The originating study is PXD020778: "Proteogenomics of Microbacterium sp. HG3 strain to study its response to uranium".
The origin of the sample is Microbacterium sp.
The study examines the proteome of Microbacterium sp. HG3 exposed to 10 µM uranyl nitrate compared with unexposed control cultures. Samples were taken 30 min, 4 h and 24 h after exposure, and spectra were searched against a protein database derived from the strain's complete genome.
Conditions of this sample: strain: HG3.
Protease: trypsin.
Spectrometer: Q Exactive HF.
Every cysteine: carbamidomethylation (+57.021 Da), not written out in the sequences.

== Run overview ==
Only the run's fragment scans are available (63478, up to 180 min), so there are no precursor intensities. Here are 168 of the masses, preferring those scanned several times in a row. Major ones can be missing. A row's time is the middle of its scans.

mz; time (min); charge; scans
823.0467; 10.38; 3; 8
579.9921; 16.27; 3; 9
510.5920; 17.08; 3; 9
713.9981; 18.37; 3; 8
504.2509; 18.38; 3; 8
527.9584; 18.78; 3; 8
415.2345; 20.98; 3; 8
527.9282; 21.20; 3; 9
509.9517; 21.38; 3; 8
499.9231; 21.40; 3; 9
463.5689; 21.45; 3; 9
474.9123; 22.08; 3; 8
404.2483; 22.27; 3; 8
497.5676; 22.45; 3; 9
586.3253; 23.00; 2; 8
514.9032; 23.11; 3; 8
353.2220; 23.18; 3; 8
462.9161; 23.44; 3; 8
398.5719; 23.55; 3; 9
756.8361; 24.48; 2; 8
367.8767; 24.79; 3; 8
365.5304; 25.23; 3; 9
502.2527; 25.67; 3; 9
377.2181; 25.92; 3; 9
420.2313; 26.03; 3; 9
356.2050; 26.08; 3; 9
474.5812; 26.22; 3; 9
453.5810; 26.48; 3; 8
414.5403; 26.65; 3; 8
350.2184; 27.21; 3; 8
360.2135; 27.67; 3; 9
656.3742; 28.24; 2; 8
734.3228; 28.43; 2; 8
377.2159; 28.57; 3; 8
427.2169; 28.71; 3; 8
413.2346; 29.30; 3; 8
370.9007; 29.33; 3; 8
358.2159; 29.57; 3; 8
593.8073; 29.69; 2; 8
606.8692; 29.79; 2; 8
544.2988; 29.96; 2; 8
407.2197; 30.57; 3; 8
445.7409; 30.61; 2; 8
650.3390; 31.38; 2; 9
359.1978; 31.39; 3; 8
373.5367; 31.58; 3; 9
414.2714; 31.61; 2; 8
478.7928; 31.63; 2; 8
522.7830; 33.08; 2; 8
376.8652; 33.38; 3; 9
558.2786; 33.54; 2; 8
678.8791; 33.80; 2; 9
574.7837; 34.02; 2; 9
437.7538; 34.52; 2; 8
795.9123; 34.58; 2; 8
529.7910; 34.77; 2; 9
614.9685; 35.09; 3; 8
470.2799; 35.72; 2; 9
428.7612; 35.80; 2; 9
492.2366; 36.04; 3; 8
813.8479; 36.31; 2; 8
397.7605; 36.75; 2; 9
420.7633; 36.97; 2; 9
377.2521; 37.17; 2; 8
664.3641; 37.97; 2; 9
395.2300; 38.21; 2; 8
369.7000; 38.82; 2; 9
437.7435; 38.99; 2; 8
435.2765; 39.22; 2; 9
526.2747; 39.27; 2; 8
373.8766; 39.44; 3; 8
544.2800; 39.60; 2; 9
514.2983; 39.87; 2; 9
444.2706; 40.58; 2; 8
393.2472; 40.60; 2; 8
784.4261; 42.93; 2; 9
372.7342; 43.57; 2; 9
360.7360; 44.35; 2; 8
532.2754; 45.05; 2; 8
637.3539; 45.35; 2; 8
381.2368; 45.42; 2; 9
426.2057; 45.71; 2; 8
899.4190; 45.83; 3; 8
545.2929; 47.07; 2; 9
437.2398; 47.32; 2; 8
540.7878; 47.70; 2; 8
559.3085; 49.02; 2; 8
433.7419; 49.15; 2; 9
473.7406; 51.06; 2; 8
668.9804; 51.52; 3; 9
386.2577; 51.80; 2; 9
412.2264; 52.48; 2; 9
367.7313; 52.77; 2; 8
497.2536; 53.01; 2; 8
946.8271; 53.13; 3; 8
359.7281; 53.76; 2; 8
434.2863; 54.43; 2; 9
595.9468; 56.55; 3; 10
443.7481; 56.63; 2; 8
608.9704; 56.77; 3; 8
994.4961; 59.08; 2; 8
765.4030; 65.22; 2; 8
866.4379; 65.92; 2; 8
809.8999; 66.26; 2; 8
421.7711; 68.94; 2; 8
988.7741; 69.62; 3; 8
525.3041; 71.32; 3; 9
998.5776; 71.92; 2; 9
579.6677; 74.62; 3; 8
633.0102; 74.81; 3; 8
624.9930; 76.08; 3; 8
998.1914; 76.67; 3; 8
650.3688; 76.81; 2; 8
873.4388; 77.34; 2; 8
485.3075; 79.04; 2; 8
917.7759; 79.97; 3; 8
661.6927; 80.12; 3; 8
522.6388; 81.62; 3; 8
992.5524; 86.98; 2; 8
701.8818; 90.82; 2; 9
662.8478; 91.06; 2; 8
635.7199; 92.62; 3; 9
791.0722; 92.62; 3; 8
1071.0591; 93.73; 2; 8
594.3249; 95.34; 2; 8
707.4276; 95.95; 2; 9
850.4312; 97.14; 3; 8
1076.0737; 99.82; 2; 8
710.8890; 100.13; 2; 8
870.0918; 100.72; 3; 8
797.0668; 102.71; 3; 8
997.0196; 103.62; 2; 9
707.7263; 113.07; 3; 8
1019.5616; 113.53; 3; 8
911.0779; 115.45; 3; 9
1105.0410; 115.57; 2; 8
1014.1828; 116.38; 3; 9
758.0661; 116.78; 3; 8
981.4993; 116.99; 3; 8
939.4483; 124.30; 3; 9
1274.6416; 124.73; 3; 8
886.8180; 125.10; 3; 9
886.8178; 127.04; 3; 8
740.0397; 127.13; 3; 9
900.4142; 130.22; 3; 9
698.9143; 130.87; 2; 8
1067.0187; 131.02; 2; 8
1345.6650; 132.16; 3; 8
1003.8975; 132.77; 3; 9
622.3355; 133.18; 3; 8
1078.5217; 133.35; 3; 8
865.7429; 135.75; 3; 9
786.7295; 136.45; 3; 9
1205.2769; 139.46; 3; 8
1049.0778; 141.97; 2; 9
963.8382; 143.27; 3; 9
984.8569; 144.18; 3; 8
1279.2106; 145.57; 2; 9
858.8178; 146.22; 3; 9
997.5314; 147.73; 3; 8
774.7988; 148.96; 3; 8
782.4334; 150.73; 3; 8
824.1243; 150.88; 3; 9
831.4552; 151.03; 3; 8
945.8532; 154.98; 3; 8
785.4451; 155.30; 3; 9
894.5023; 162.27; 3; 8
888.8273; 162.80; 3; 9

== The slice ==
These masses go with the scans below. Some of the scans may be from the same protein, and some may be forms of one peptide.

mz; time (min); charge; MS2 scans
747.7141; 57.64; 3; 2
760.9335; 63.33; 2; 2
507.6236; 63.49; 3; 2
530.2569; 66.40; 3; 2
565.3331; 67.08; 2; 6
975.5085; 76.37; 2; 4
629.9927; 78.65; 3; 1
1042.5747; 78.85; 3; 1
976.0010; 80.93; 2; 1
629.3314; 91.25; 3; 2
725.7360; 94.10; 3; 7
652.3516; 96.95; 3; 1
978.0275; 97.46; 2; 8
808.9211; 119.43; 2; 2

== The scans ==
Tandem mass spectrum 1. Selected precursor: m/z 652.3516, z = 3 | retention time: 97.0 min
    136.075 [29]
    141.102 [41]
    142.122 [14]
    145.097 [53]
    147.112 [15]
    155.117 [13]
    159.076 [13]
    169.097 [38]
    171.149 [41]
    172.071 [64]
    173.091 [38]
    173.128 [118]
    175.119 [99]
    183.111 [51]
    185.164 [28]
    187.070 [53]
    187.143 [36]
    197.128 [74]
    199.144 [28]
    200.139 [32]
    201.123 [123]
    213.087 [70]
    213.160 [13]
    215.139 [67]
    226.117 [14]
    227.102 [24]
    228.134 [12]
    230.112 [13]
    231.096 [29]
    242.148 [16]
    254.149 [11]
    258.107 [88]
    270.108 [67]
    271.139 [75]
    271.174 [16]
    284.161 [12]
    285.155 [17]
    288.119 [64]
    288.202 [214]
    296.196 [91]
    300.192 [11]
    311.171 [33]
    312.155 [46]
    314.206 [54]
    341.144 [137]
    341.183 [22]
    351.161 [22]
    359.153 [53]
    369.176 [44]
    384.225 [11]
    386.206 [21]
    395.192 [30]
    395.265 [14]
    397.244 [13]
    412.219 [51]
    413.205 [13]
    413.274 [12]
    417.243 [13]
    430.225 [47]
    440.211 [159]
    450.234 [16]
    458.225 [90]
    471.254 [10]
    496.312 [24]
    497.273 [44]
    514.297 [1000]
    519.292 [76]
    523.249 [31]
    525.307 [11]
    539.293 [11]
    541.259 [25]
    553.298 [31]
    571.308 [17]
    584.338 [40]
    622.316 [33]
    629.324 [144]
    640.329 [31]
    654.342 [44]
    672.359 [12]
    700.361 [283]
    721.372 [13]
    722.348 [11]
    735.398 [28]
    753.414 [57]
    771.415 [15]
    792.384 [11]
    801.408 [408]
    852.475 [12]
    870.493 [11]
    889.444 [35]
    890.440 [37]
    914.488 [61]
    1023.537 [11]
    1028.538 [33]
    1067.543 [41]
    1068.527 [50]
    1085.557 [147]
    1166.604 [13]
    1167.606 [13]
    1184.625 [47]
Candidate sequences:
- AGETVITVVGNLTADPELR (confidence 99%)
Assignments: 145.097 internal-TA-CO | 159.076 internal-GE-CO | 171.149 internal-VV-CO | 172.071 internal-GN | 173.091 internal-TA | 173.128 internal-TV-CO | 175.119 y1 | 183.111 internal-TV-H2O | 185.164 internal-VI-CO | 187.070 internal-GE | 187.143 internal-IT-CO | 197.128 internal-IT-H2O | 199.144 internal-VV | 200.139 internal-NL-CO | 201.123 internal-TV | 213.087 internal-DP | 213.160 internal-VI | 215.139 internal-IT | 227.102 internal-PE | 228.134 internal-NL | 230.112 a3 | 231.096 internal-ET | 258.107 b3 | 270.108 internal-GET-H2O | 271.139 internal-VGN | 271.174 y2-NH3 | 285.155 internal-GNL | 288.119 internal-GET | 288.202 y2 | 296.196 internal-TVI-H2O | 300.192 internal-TVV | 314.206 internal-TVI | 341.144 b4-H2O | 359.153 b4 | 384.225 internal-VGNL | 413.274 internal-VITV | 417.243 y3 | 440.211 b5-H2O | 458.225 b5 | 497.273 y4-NH3 | 514.297 y4 | 553.298 b6-H2O | 571.308 b6 | 629.324 y5 | 654.342 b7-H2O | 672.359 b7 | 700.361 y6 | 753.414 b8-H2O | 771.415 b8 | 801.408 y7 | 852.475 b9-H2O | 870.493 b9 | 914.488 y8 | 1023.537 b11-H2O | 1028.538 y9 | 1067.543 y10-H2O | 1068.527 y10-NH3 | 1085.557 y10 | 1166.604 y11-H2O | 1167.606 y11-NH3 | 1184.625 y11

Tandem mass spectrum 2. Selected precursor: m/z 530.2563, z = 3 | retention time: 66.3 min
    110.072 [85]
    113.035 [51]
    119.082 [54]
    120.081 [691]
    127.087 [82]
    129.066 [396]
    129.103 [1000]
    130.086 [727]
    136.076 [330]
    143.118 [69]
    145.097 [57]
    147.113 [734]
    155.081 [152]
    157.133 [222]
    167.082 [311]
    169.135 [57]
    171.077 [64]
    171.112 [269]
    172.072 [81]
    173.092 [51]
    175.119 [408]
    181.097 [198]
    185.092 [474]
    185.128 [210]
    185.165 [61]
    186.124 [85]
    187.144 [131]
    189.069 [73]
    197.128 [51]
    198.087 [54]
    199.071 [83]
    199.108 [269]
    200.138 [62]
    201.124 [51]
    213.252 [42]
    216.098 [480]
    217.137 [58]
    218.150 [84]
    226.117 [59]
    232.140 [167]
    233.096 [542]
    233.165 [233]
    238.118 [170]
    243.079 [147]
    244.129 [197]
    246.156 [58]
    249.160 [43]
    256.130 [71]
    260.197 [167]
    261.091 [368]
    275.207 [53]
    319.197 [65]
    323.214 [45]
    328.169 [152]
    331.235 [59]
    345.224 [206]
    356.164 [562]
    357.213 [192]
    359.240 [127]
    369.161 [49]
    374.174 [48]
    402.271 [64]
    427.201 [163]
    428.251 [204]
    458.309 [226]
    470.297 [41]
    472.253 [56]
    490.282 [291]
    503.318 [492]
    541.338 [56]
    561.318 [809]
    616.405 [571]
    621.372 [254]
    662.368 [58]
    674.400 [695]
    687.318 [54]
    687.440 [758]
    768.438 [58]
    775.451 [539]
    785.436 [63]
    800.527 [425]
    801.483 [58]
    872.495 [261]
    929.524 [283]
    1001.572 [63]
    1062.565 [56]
Candidate sequences: unassigned
A peptide near this m/z would explain some peaks: EMLAITAAIK (2+), giving 147.113 y1 | 260.197 y2 | 261.091 b2 | 331.235 y3 | 374.174 b3 | 402.271 y4 | 503.318 y5 | 616.405 y6 | 687.440 y7 | 800.527 y8

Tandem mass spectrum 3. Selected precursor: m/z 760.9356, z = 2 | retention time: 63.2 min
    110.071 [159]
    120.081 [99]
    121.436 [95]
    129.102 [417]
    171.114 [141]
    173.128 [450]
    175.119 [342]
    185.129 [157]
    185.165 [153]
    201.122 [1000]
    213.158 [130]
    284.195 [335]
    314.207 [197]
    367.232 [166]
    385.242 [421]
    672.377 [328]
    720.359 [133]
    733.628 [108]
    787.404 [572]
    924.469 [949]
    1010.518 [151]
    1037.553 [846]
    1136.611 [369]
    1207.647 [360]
Candidate sequences:
- TVIAVLHDLNQAAR (confidence 90%)
Assignments: 110.071 H immonium | 171.114 internal-AV | 173.128 a2 | 175.119 y1 | 185.129 internal-IA | 185.165 internal-VI-CO | 201.122 b2 | 213.158 internal-VI | 284.195 internal-VIA | 314.207 b3 | 367.232 b4-H2O | 385.242 b4 | 672.377 y6 | 787.404 y7 | 924.469 y8 | 1037.553 y9 | 1136.611 y10 | 1207.647 y11

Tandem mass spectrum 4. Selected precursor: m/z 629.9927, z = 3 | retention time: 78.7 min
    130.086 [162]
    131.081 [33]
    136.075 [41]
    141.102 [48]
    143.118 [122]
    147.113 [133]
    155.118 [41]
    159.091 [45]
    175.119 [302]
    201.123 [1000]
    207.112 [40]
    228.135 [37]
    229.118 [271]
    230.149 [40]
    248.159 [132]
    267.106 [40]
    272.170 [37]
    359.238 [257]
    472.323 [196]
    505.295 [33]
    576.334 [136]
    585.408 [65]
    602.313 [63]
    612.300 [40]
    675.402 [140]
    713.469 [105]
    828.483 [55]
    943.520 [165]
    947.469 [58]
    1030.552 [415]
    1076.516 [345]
Candidate sequences:
- ASVWREFAEHVAGSLTK (confidence 90%)
Assignments: 130.086 y1-NH3 | 131.081 a2 | 147.113 y1 | 159.091 W immonium | 228.135 internal-VAG | 230.149 a3 | 248.159 y2 | 505.295 y5 | 576.334 y6 | 675.402 y7 | 947.469 b8 | 1076.516 b9
Likely interfering peptide: DLSDDQLIALR (2+), giving 175.119 y1 | 229.118 b2 | 359.238 y3 | 472.323 y4 | 585.408 y5 | 713.469 y6 | 943.520 y8 | 1030.552 y9

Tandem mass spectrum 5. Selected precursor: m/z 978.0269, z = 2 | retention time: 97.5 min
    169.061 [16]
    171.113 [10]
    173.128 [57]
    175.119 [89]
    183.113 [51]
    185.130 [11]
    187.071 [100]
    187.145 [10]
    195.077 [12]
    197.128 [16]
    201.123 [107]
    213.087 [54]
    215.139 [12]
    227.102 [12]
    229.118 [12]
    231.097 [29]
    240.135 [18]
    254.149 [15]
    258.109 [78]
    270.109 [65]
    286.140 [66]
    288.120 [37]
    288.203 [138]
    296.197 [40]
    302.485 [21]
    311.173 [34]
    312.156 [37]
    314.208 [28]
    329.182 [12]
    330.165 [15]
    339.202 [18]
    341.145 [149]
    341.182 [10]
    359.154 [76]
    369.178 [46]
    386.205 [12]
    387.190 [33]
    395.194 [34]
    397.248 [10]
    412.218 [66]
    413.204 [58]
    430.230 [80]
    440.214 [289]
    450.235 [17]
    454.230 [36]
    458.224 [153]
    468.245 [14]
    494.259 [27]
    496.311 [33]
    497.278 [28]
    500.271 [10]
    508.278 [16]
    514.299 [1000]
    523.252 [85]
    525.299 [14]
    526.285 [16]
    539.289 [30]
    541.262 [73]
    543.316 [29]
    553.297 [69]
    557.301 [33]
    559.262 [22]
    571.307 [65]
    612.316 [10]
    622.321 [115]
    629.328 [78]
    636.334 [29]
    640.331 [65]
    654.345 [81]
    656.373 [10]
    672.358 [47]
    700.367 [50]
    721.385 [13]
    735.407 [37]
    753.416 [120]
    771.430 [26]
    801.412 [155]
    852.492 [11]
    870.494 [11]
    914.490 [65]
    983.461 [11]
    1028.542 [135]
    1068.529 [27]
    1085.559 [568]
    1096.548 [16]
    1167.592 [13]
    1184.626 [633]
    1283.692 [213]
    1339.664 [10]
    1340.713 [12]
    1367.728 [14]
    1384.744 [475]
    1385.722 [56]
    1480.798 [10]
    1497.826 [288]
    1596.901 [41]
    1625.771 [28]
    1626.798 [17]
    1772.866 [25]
Same neutral mass as scan 1, in a different charge state. Shared peaks include that scan's y4, y5, y6, y7, y8, y9, y10 and y11.
Candidate sequences:
- AGETVITVVGNLTADPELR (confidence 99%)
Assignments: 169.061 internal-GE-H2O | 173.128 internal-TV-CO | 175.119 y1 | 183.113 internal-TV-H2O | 187.071 internal-GE | 187.145 internal-IT-CO | 197.128 internal-IT-H2O | 201.123 internal-TV | 213.087 internal-DP | 215.139 internal-IT | 227.102 internal-PE | 231.097 internal-ET | 258.109 b3 | 270.109 internal-GET-H2O | 288.120 internal-GET | 288.203 y2 | 296.197 internal-TVI-H2O | 311.173 internal-NLT-H2O | 312.156 internal-ETV-H2O | 314.208 internal-TVI | 329.182 internal-NLT | 330.165 internal-ETV | 341.145 b4-H2O | 359.154 b4 | 386.205 internal-GNLT | 387.190 internal-GETV | 430.230 a5 | 440.214 b5-H2O | 458.224 b5 | 497.278 y4-NH3 | 514.299 y4 | 543.316 a6 | 553.297 b6-H2O | 571.307 b6 | 629.328 y5 | 654.345 b7-H2O | 672.358 b7 | 700.367 y6 | 753.416 b8-H2O | 771.430 b8 | 801.412 y7 | 852.492 b9-H2O | 870.494 b9 | 914.490 y8 | 1028.542 y9 | 1068.529 y10-NH3 | 1085.559 y10 | 1167.592 y11-NH3 | 1184.626 y11 | 1283.692 y12 | 1367.728 y13-NH3 | 1384.744 y13 | 1480.798 y14-NH3 | 1497.826 y14 | 1596.901 y15

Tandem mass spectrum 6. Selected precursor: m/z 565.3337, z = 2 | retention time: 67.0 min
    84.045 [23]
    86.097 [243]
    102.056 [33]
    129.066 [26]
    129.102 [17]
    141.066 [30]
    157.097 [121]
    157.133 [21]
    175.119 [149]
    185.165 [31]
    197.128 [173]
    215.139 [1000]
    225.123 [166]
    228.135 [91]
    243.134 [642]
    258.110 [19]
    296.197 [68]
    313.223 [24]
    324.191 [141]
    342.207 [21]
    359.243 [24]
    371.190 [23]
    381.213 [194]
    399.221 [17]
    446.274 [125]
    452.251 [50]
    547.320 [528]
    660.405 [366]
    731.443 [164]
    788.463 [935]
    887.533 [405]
Candidate sequences:
- ELVGAITSAIR (confidence 99%)
Assignments: 84.045 E-H2O immonium | 86.097 L/I immonium | 102.056 a1 | 129.066 internal-GA | 129.102 internal-VG-CO | 157.097 internal-VG | 175.119 y1 | 215.139 a2 | 225.123 b2-H2O | 228.135 internal-VGA | 243.134 b2 | 324.191 b3-H2O | 342.207 b3 | 359.243 y3 | 381.213 b4-H2O | 399.221 b4 | 446.274 y4 | 452.251 b5-H2O | 547.320 y5 | 660.405 y6 | 731.443 y7 | 788.463 y8 | 887.533 y9

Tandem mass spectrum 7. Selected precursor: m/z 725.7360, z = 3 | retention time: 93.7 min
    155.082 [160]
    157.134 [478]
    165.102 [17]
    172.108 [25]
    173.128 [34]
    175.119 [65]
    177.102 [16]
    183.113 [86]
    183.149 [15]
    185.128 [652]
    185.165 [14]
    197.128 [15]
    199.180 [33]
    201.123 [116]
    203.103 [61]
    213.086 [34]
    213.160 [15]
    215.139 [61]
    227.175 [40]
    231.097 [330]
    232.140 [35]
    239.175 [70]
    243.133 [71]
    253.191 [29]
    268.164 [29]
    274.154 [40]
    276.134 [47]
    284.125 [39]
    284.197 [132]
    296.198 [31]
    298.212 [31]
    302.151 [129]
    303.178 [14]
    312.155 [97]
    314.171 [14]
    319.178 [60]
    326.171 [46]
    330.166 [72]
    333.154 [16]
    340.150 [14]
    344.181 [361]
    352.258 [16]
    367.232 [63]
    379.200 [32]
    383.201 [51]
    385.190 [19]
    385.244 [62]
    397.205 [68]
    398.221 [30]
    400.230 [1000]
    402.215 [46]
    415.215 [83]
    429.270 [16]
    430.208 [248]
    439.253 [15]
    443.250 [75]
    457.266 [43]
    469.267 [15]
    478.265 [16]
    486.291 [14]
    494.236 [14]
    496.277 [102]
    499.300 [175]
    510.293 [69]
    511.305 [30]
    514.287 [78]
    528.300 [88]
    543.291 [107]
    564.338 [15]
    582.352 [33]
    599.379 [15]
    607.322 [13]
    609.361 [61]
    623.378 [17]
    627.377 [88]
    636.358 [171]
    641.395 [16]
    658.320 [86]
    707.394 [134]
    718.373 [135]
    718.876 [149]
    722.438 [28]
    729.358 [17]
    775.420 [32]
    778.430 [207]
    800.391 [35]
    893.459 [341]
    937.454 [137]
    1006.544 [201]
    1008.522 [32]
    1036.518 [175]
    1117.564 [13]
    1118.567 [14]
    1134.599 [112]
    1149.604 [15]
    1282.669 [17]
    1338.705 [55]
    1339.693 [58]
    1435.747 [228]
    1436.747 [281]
Candidate sequences:
- ALVTELLPGFQIDAAHVPAGR (confidence 99%)
Assignments: 155.082 internal-PG | 157.134 a2 | 173.128 internal-VT-CO | 175.119 y1 | 183.113 internal-VT-H2O | 185.128 b2 | 185.165 internal-LV-CO | 197.128 internal-VP | 199.180 internal-LL-CO | 201.123 internal-VT | 203.103 internal-TE-CO | 213.086 internal-TE-H2O | 213.160 internal-LV | 215.139 internal-EL-CO | 227.175 internal-LL | 231.097 internal-TE | 232.140 y2 | 243.133 internal-EL | 268.164 internal-LPG | 276.134 internal-FQ | 284.197 b3 | 302.151 internal-PGF | 303.178 y3 | 312.155 internal-VTE-H2O | 326.171 internal-TEL-H2O | 330.166 internal-VTE | 333.154 internal-GFQ | 344.181 internal-TEL | 367.232 b4-H2O | 383.201 y4-NH3 | 385.244 b4 | 400.230 y4 | 430.208 internal-PGFQ | 443.250 internal-LVTE | 457.266 internal-TELL | 486.291 a5 | 496.277 b5-H2O | 499.300 y5 | 514.287 b5 | 543.291 internal-PGFQI | 599.379 a6 | 609.361 b6-H2O | 627.377 b6 | 636.358 y6 | 658.320 internal-PGFQID | 707.394 y7 | 718.373 y14++ | 718.876 y14++ isotope | 722.438 b7-H2O | 778.430 y8 | 893.459 y9 | 1006.544 y10 | 1134.599 y11 | 1435.747 y14 | 1436.747 y14 isotope

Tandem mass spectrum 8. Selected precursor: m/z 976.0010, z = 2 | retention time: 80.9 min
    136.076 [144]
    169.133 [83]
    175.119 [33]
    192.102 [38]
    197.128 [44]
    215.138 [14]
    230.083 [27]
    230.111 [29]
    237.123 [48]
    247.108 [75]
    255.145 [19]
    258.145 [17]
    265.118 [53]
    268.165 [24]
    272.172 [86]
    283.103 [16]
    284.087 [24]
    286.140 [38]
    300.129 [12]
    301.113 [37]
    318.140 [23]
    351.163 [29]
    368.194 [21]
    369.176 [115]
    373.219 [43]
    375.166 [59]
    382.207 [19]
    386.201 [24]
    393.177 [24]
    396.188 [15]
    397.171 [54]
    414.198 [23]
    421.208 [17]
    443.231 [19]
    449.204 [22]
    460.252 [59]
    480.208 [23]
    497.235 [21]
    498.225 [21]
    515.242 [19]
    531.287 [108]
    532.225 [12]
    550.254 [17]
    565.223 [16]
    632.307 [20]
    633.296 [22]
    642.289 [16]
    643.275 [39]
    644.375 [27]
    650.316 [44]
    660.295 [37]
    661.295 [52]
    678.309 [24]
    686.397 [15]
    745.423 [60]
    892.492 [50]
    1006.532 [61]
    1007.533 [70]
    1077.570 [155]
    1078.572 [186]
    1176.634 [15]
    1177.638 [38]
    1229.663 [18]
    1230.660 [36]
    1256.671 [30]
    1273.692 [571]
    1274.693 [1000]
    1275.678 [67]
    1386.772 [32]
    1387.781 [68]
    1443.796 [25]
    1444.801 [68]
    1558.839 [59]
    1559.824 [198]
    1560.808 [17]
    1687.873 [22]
Candidate sequences:
- YTQN[Deamidated]GLPVANFTIASTPR (confidence 98%)
Assignments: 136.076 Y immonium | 169.133 internal-PV-CO | 175.119 y1 | 197.128 internal-PV | 215.138 internal-TI | 230.111 internal-TQ | 237.123 a2 | 247.108 b2-H2O | 255.145 y2-NH3 | 265.118 b2 | 268.165 internal-GLP | 272.172 y2 | 286.140 internal-N[Deamidated]GL | 301.113 internal-QN[Deamidated]G | 373.219 y3 | 375.166 b3-H2O | 382.207 internal-PVAN | 393.177 b3 | 414.198 internal-QN[Deamidated]GL | 460.252 y4 | 531.287 y5 | 565.223 b5 | 644.375 y6 | 650.316 a6 | 660.295 b6-H2O | 678.309 b6 | 745.423 y7 | 892.492 y8 | 1006.532 y9 | 1007.533 y9 isotope | 1077.570 y10 | 1078.572 y10 isotope | 1176.634 y11 | 1256.671 y12-NH3 | 1273.692 y12 | 1386.772 y13 | 1443.796 y14

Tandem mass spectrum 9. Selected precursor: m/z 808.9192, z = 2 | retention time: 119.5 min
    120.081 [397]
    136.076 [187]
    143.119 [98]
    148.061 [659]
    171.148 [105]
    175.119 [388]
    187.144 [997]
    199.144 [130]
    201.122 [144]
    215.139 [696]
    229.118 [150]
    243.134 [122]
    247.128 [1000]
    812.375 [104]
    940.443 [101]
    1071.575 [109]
Candidate sequences:
- TILDSVQSNLEAVVE (confidence 90%)
Assignments: 148.061 y1 | 171.148 internal-VV-CO | 187.144 a2 | 199.144 internal-VV | 215.139 b2 | 229.118 y2-H2O | 243.134 internal-LE | 247.128 y2 | 1071.575 b10

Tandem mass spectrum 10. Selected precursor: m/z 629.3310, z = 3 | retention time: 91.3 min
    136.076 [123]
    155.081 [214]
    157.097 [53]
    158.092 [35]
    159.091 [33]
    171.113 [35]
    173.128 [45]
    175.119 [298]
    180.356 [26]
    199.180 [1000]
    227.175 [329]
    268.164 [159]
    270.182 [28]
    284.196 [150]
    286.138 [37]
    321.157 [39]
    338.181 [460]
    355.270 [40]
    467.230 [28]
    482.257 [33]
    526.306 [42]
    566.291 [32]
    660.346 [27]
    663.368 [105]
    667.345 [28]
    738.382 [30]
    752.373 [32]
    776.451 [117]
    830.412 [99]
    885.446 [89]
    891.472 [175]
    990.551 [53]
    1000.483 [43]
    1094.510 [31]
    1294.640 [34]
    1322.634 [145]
Candidate sequences:
- LLGVEAFRDFATVEYR (confidence 99%)
Assignments: 136.076 Y immonium | 157.097 internal-GV | 158.092 y1-NH3 | 171.113 internal-LG | 175.119 y1 | 199.180 a2 | 227.175 b2 | 270.182 internal-LGV | 284.196 b3 | 286.138 internal-GVE | 321.157 y2-NH3 | 338.181 y2 | 467.230 y3 | 566.291 y4 | 667.345 y5 | 738.382 y6 | 752.373 y12++ | 830.412 y14++ | 885.446 y7 | 1000.483 y8

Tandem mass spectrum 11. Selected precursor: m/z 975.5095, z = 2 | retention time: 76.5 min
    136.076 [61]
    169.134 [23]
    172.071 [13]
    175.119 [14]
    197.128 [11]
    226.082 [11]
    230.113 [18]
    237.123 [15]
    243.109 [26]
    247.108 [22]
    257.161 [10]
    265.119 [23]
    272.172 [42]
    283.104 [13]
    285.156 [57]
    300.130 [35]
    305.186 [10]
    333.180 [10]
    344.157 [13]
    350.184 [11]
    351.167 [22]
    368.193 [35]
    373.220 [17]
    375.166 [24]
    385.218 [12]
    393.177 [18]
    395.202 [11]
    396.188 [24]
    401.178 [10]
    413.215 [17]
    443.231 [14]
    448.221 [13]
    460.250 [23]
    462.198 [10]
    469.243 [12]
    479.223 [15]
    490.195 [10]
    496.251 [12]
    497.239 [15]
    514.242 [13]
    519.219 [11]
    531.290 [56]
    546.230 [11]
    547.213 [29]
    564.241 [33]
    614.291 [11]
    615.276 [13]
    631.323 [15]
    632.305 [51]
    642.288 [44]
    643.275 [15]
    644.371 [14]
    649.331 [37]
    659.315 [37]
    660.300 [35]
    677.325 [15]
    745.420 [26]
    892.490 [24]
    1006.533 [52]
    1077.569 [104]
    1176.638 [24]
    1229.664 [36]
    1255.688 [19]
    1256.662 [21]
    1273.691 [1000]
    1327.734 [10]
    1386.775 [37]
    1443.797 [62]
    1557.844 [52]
Against scan 8, this peptide measures about 0.98 Da lighter. Recurring here: scan 8's y7, y8, y9, y10, y11, y12, y13 and y14. Moved by the same mass: scan 8's b5 to 564.241, b6 to 677.325.
Candidate sequences:
- YTQNGLPVANFTIASTPR (confidence 99%)
Assignments: 136.076 Y immonium | 169.134 internal-PV-CO | 172.071 internal-NG | 175.119 y1 | 197.128 internal-PV | 230.113 internal-TQ | 237.123 a2 | 243.109 internal-QN | 247.108 b2-H2O | 265.119 b2 | 272.172 y2 | 285.156 internal-NGL | 300.130 internal-QNG | 344.157 internal-TQN | 373.220 y3 | 375.166 b3-H2O | 393.177 b3 | 401.178 internal-TQNG | 413.215 internal-QNGL | 460.250 y4 | 490.195 b4-NH3 | 531.290 y5 | 546.230 b5-H2O | 547.213 b5-NH3 | 564.241 b5 | 644.371 y6 | 649.331 a6 | 659.315 b6-H2O | 660.300 b6-NH3 | 677.325 b6 | 745.420 y7 | 892.490 y8 | 1006.533 y9 | 1077.569 y10 | 1176.638 y11 | 1255.688 y12-H2O | 1256.662 y12-NH3 | 1273.691 y12 | 1386.775 y13 | 1443.797 y14 | 1557.844 y15

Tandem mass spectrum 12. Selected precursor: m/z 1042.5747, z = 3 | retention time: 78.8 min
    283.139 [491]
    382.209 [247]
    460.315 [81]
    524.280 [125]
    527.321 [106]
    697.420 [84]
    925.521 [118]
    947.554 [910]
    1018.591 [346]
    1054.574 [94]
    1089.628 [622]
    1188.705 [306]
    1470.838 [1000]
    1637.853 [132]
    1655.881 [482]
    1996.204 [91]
Candidate sequences:
- AVKVDAIEVEKADTSVPGQVAAPFSGVVTLK (confidence 90%)
Assignments: 283.139 internal-PGQ | 382.209 internal-VPGQ | 460.315 y4 | 524.280 internal-PGQVAA | 697.420 b7 | 925.521 b9 | 947.554 y9 | 1018.591 y10 | 1054.574 b10 | 1089.628 y11 | 1188.705 y12 | 1470.838 y15 | 1637.853 b16-H2O | 1655.881 b16

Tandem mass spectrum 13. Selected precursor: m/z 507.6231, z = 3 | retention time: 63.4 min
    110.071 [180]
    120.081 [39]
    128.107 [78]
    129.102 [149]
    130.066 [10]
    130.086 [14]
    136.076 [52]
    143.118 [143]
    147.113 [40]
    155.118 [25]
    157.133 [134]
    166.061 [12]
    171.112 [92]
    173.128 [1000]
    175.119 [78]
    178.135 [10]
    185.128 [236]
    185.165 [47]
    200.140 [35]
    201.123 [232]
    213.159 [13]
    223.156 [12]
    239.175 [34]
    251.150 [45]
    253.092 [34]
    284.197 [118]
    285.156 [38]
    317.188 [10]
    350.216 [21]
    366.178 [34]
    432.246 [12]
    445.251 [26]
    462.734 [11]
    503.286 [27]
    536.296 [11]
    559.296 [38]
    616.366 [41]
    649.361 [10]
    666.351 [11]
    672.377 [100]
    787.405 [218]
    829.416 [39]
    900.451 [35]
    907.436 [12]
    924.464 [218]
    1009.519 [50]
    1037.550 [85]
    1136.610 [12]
The same neutral mass as scan 3, in a different charge state and at about the same time. The peaks in common include that scan's b2, y1, y6, y7, y8, y9 and y10.
Candidate sequences:
- TVIAVLHDLNQAAR (confidence 99%)
Assignments: 110.071 H immonium | 143.118 internal-AV-CO | 157.133 internal-IA-CO | 171.112 internal-AV | 173.128 a2 | 175.119 y1 | 185.128 internal-IA | 185.165 internal-VI-CO | 201.123 b2 | 213.159 internal-VI | 223.156 internal-LH-CO | 251.150 internal-LH | 253.092 internal-HD | 284.197 internal-VIA | 317.188 y3 | 350.216 internal-VLH | 366.178 internal-LHD | 445.251 y4 | 462.734 y8++ | 559.296 y5 | 672.377 y6 | 787.405 y7 | 907.436 y8-NH3 | 924.464 y8 | 1037.550 y9 | 1136.610 y10

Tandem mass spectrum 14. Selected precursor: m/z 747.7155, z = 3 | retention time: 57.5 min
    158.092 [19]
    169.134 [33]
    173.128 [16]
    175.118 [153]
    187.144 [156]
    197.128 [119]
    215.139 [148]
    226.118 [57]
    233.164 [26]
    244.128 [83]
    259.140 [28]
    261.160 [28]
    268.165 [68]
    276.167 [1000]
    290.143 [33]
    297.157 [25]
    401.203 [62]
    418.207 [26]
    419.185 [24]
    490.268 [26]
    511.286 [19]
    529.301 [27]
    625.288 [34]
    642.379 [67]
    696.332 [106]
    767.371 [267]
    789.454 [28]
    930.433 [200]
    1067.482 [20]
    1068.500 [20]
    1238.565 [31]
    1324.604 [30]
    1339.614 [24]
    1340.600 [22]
Candidate sequences:
- LTADKLFITGNHYAAAYDTR (confidence 99%)
Assignments: 158.092 y1-NH3 | 175.118 y1 | 187.144 a2 | 197.128 b2-H2O | 215.139 b2 | 233.164 internal-LF-CO | 244.128 internal-DK | 259.140 y2-NH3 | 261.160 internal-LF | 268.165 b3-H2O | 276.167 y2 | 401.203 b4 | 511.286 b5-H2O | 529.301 b5 | 625.288 y5 | 642.379 b6 | 696.332 y6 | 767.371 y7 | 789.454 b7 | 930.433 y8 | 1067.482 y9 | 1238.565 y11 | 1339.614 y12

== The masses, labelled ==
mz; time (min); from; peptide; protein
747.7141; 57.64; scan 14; LTADKLFITGNHYAAAYDTR; -
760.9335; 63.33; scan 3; TVIAVLHDLNQAAR; ABC transporter (A0A4Y4B9W0)
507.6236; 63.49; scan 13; TVIAVLHDLNQAAR; ABC transporter (A0A4Y4B9W0)
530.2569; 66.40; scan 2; unlabelled; -
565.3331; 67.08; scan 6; ELVGAITSAIR; -
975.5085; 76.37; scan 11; YTQNGLPVANFTIASTPR; Single-stranded DNA-binding protein (A0ACD4B6E4)
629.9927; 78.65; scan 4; ASVWREFAEHVAGSLTK; Single-stranded DNA-binding protein (A0ACD4B6E4)
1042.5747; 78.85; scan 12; AVKVDAIEVEKADTSVPGQVAAPFSGVVTLK; -
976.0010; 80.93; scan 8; YTQN[Deamidated]GLPVANFTIASTPR; Single-stranded DNA-binding protein (A0ACD4B6E4)
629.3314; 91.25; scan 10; LLGVEAFRDFATVEYR; -
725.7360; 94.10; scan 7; ALVTELLPGFQIDAAHVPAGR; -
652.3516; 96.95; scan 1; AGETVITVVGNLTADPELR; Single-stranded DNA-binding protein (A0ACD4B6E4)
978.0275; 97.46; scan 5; AGETVITVVGNLTADPELR; Single-stranded DNA-binding protein (A0ACD4B6E4)
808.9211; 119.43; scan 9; TILDSVQSNLEAVVE; -

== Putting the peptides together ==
- Scans 1, 4, 5, 8 and 11: 3 peptides of Single-stranded DNA-binding protein (NMQ05_17920, A0ACD4B6E4, Microbacterium maritypicum). These scans cover residues 2-38 and 57-73 of its 171 residues.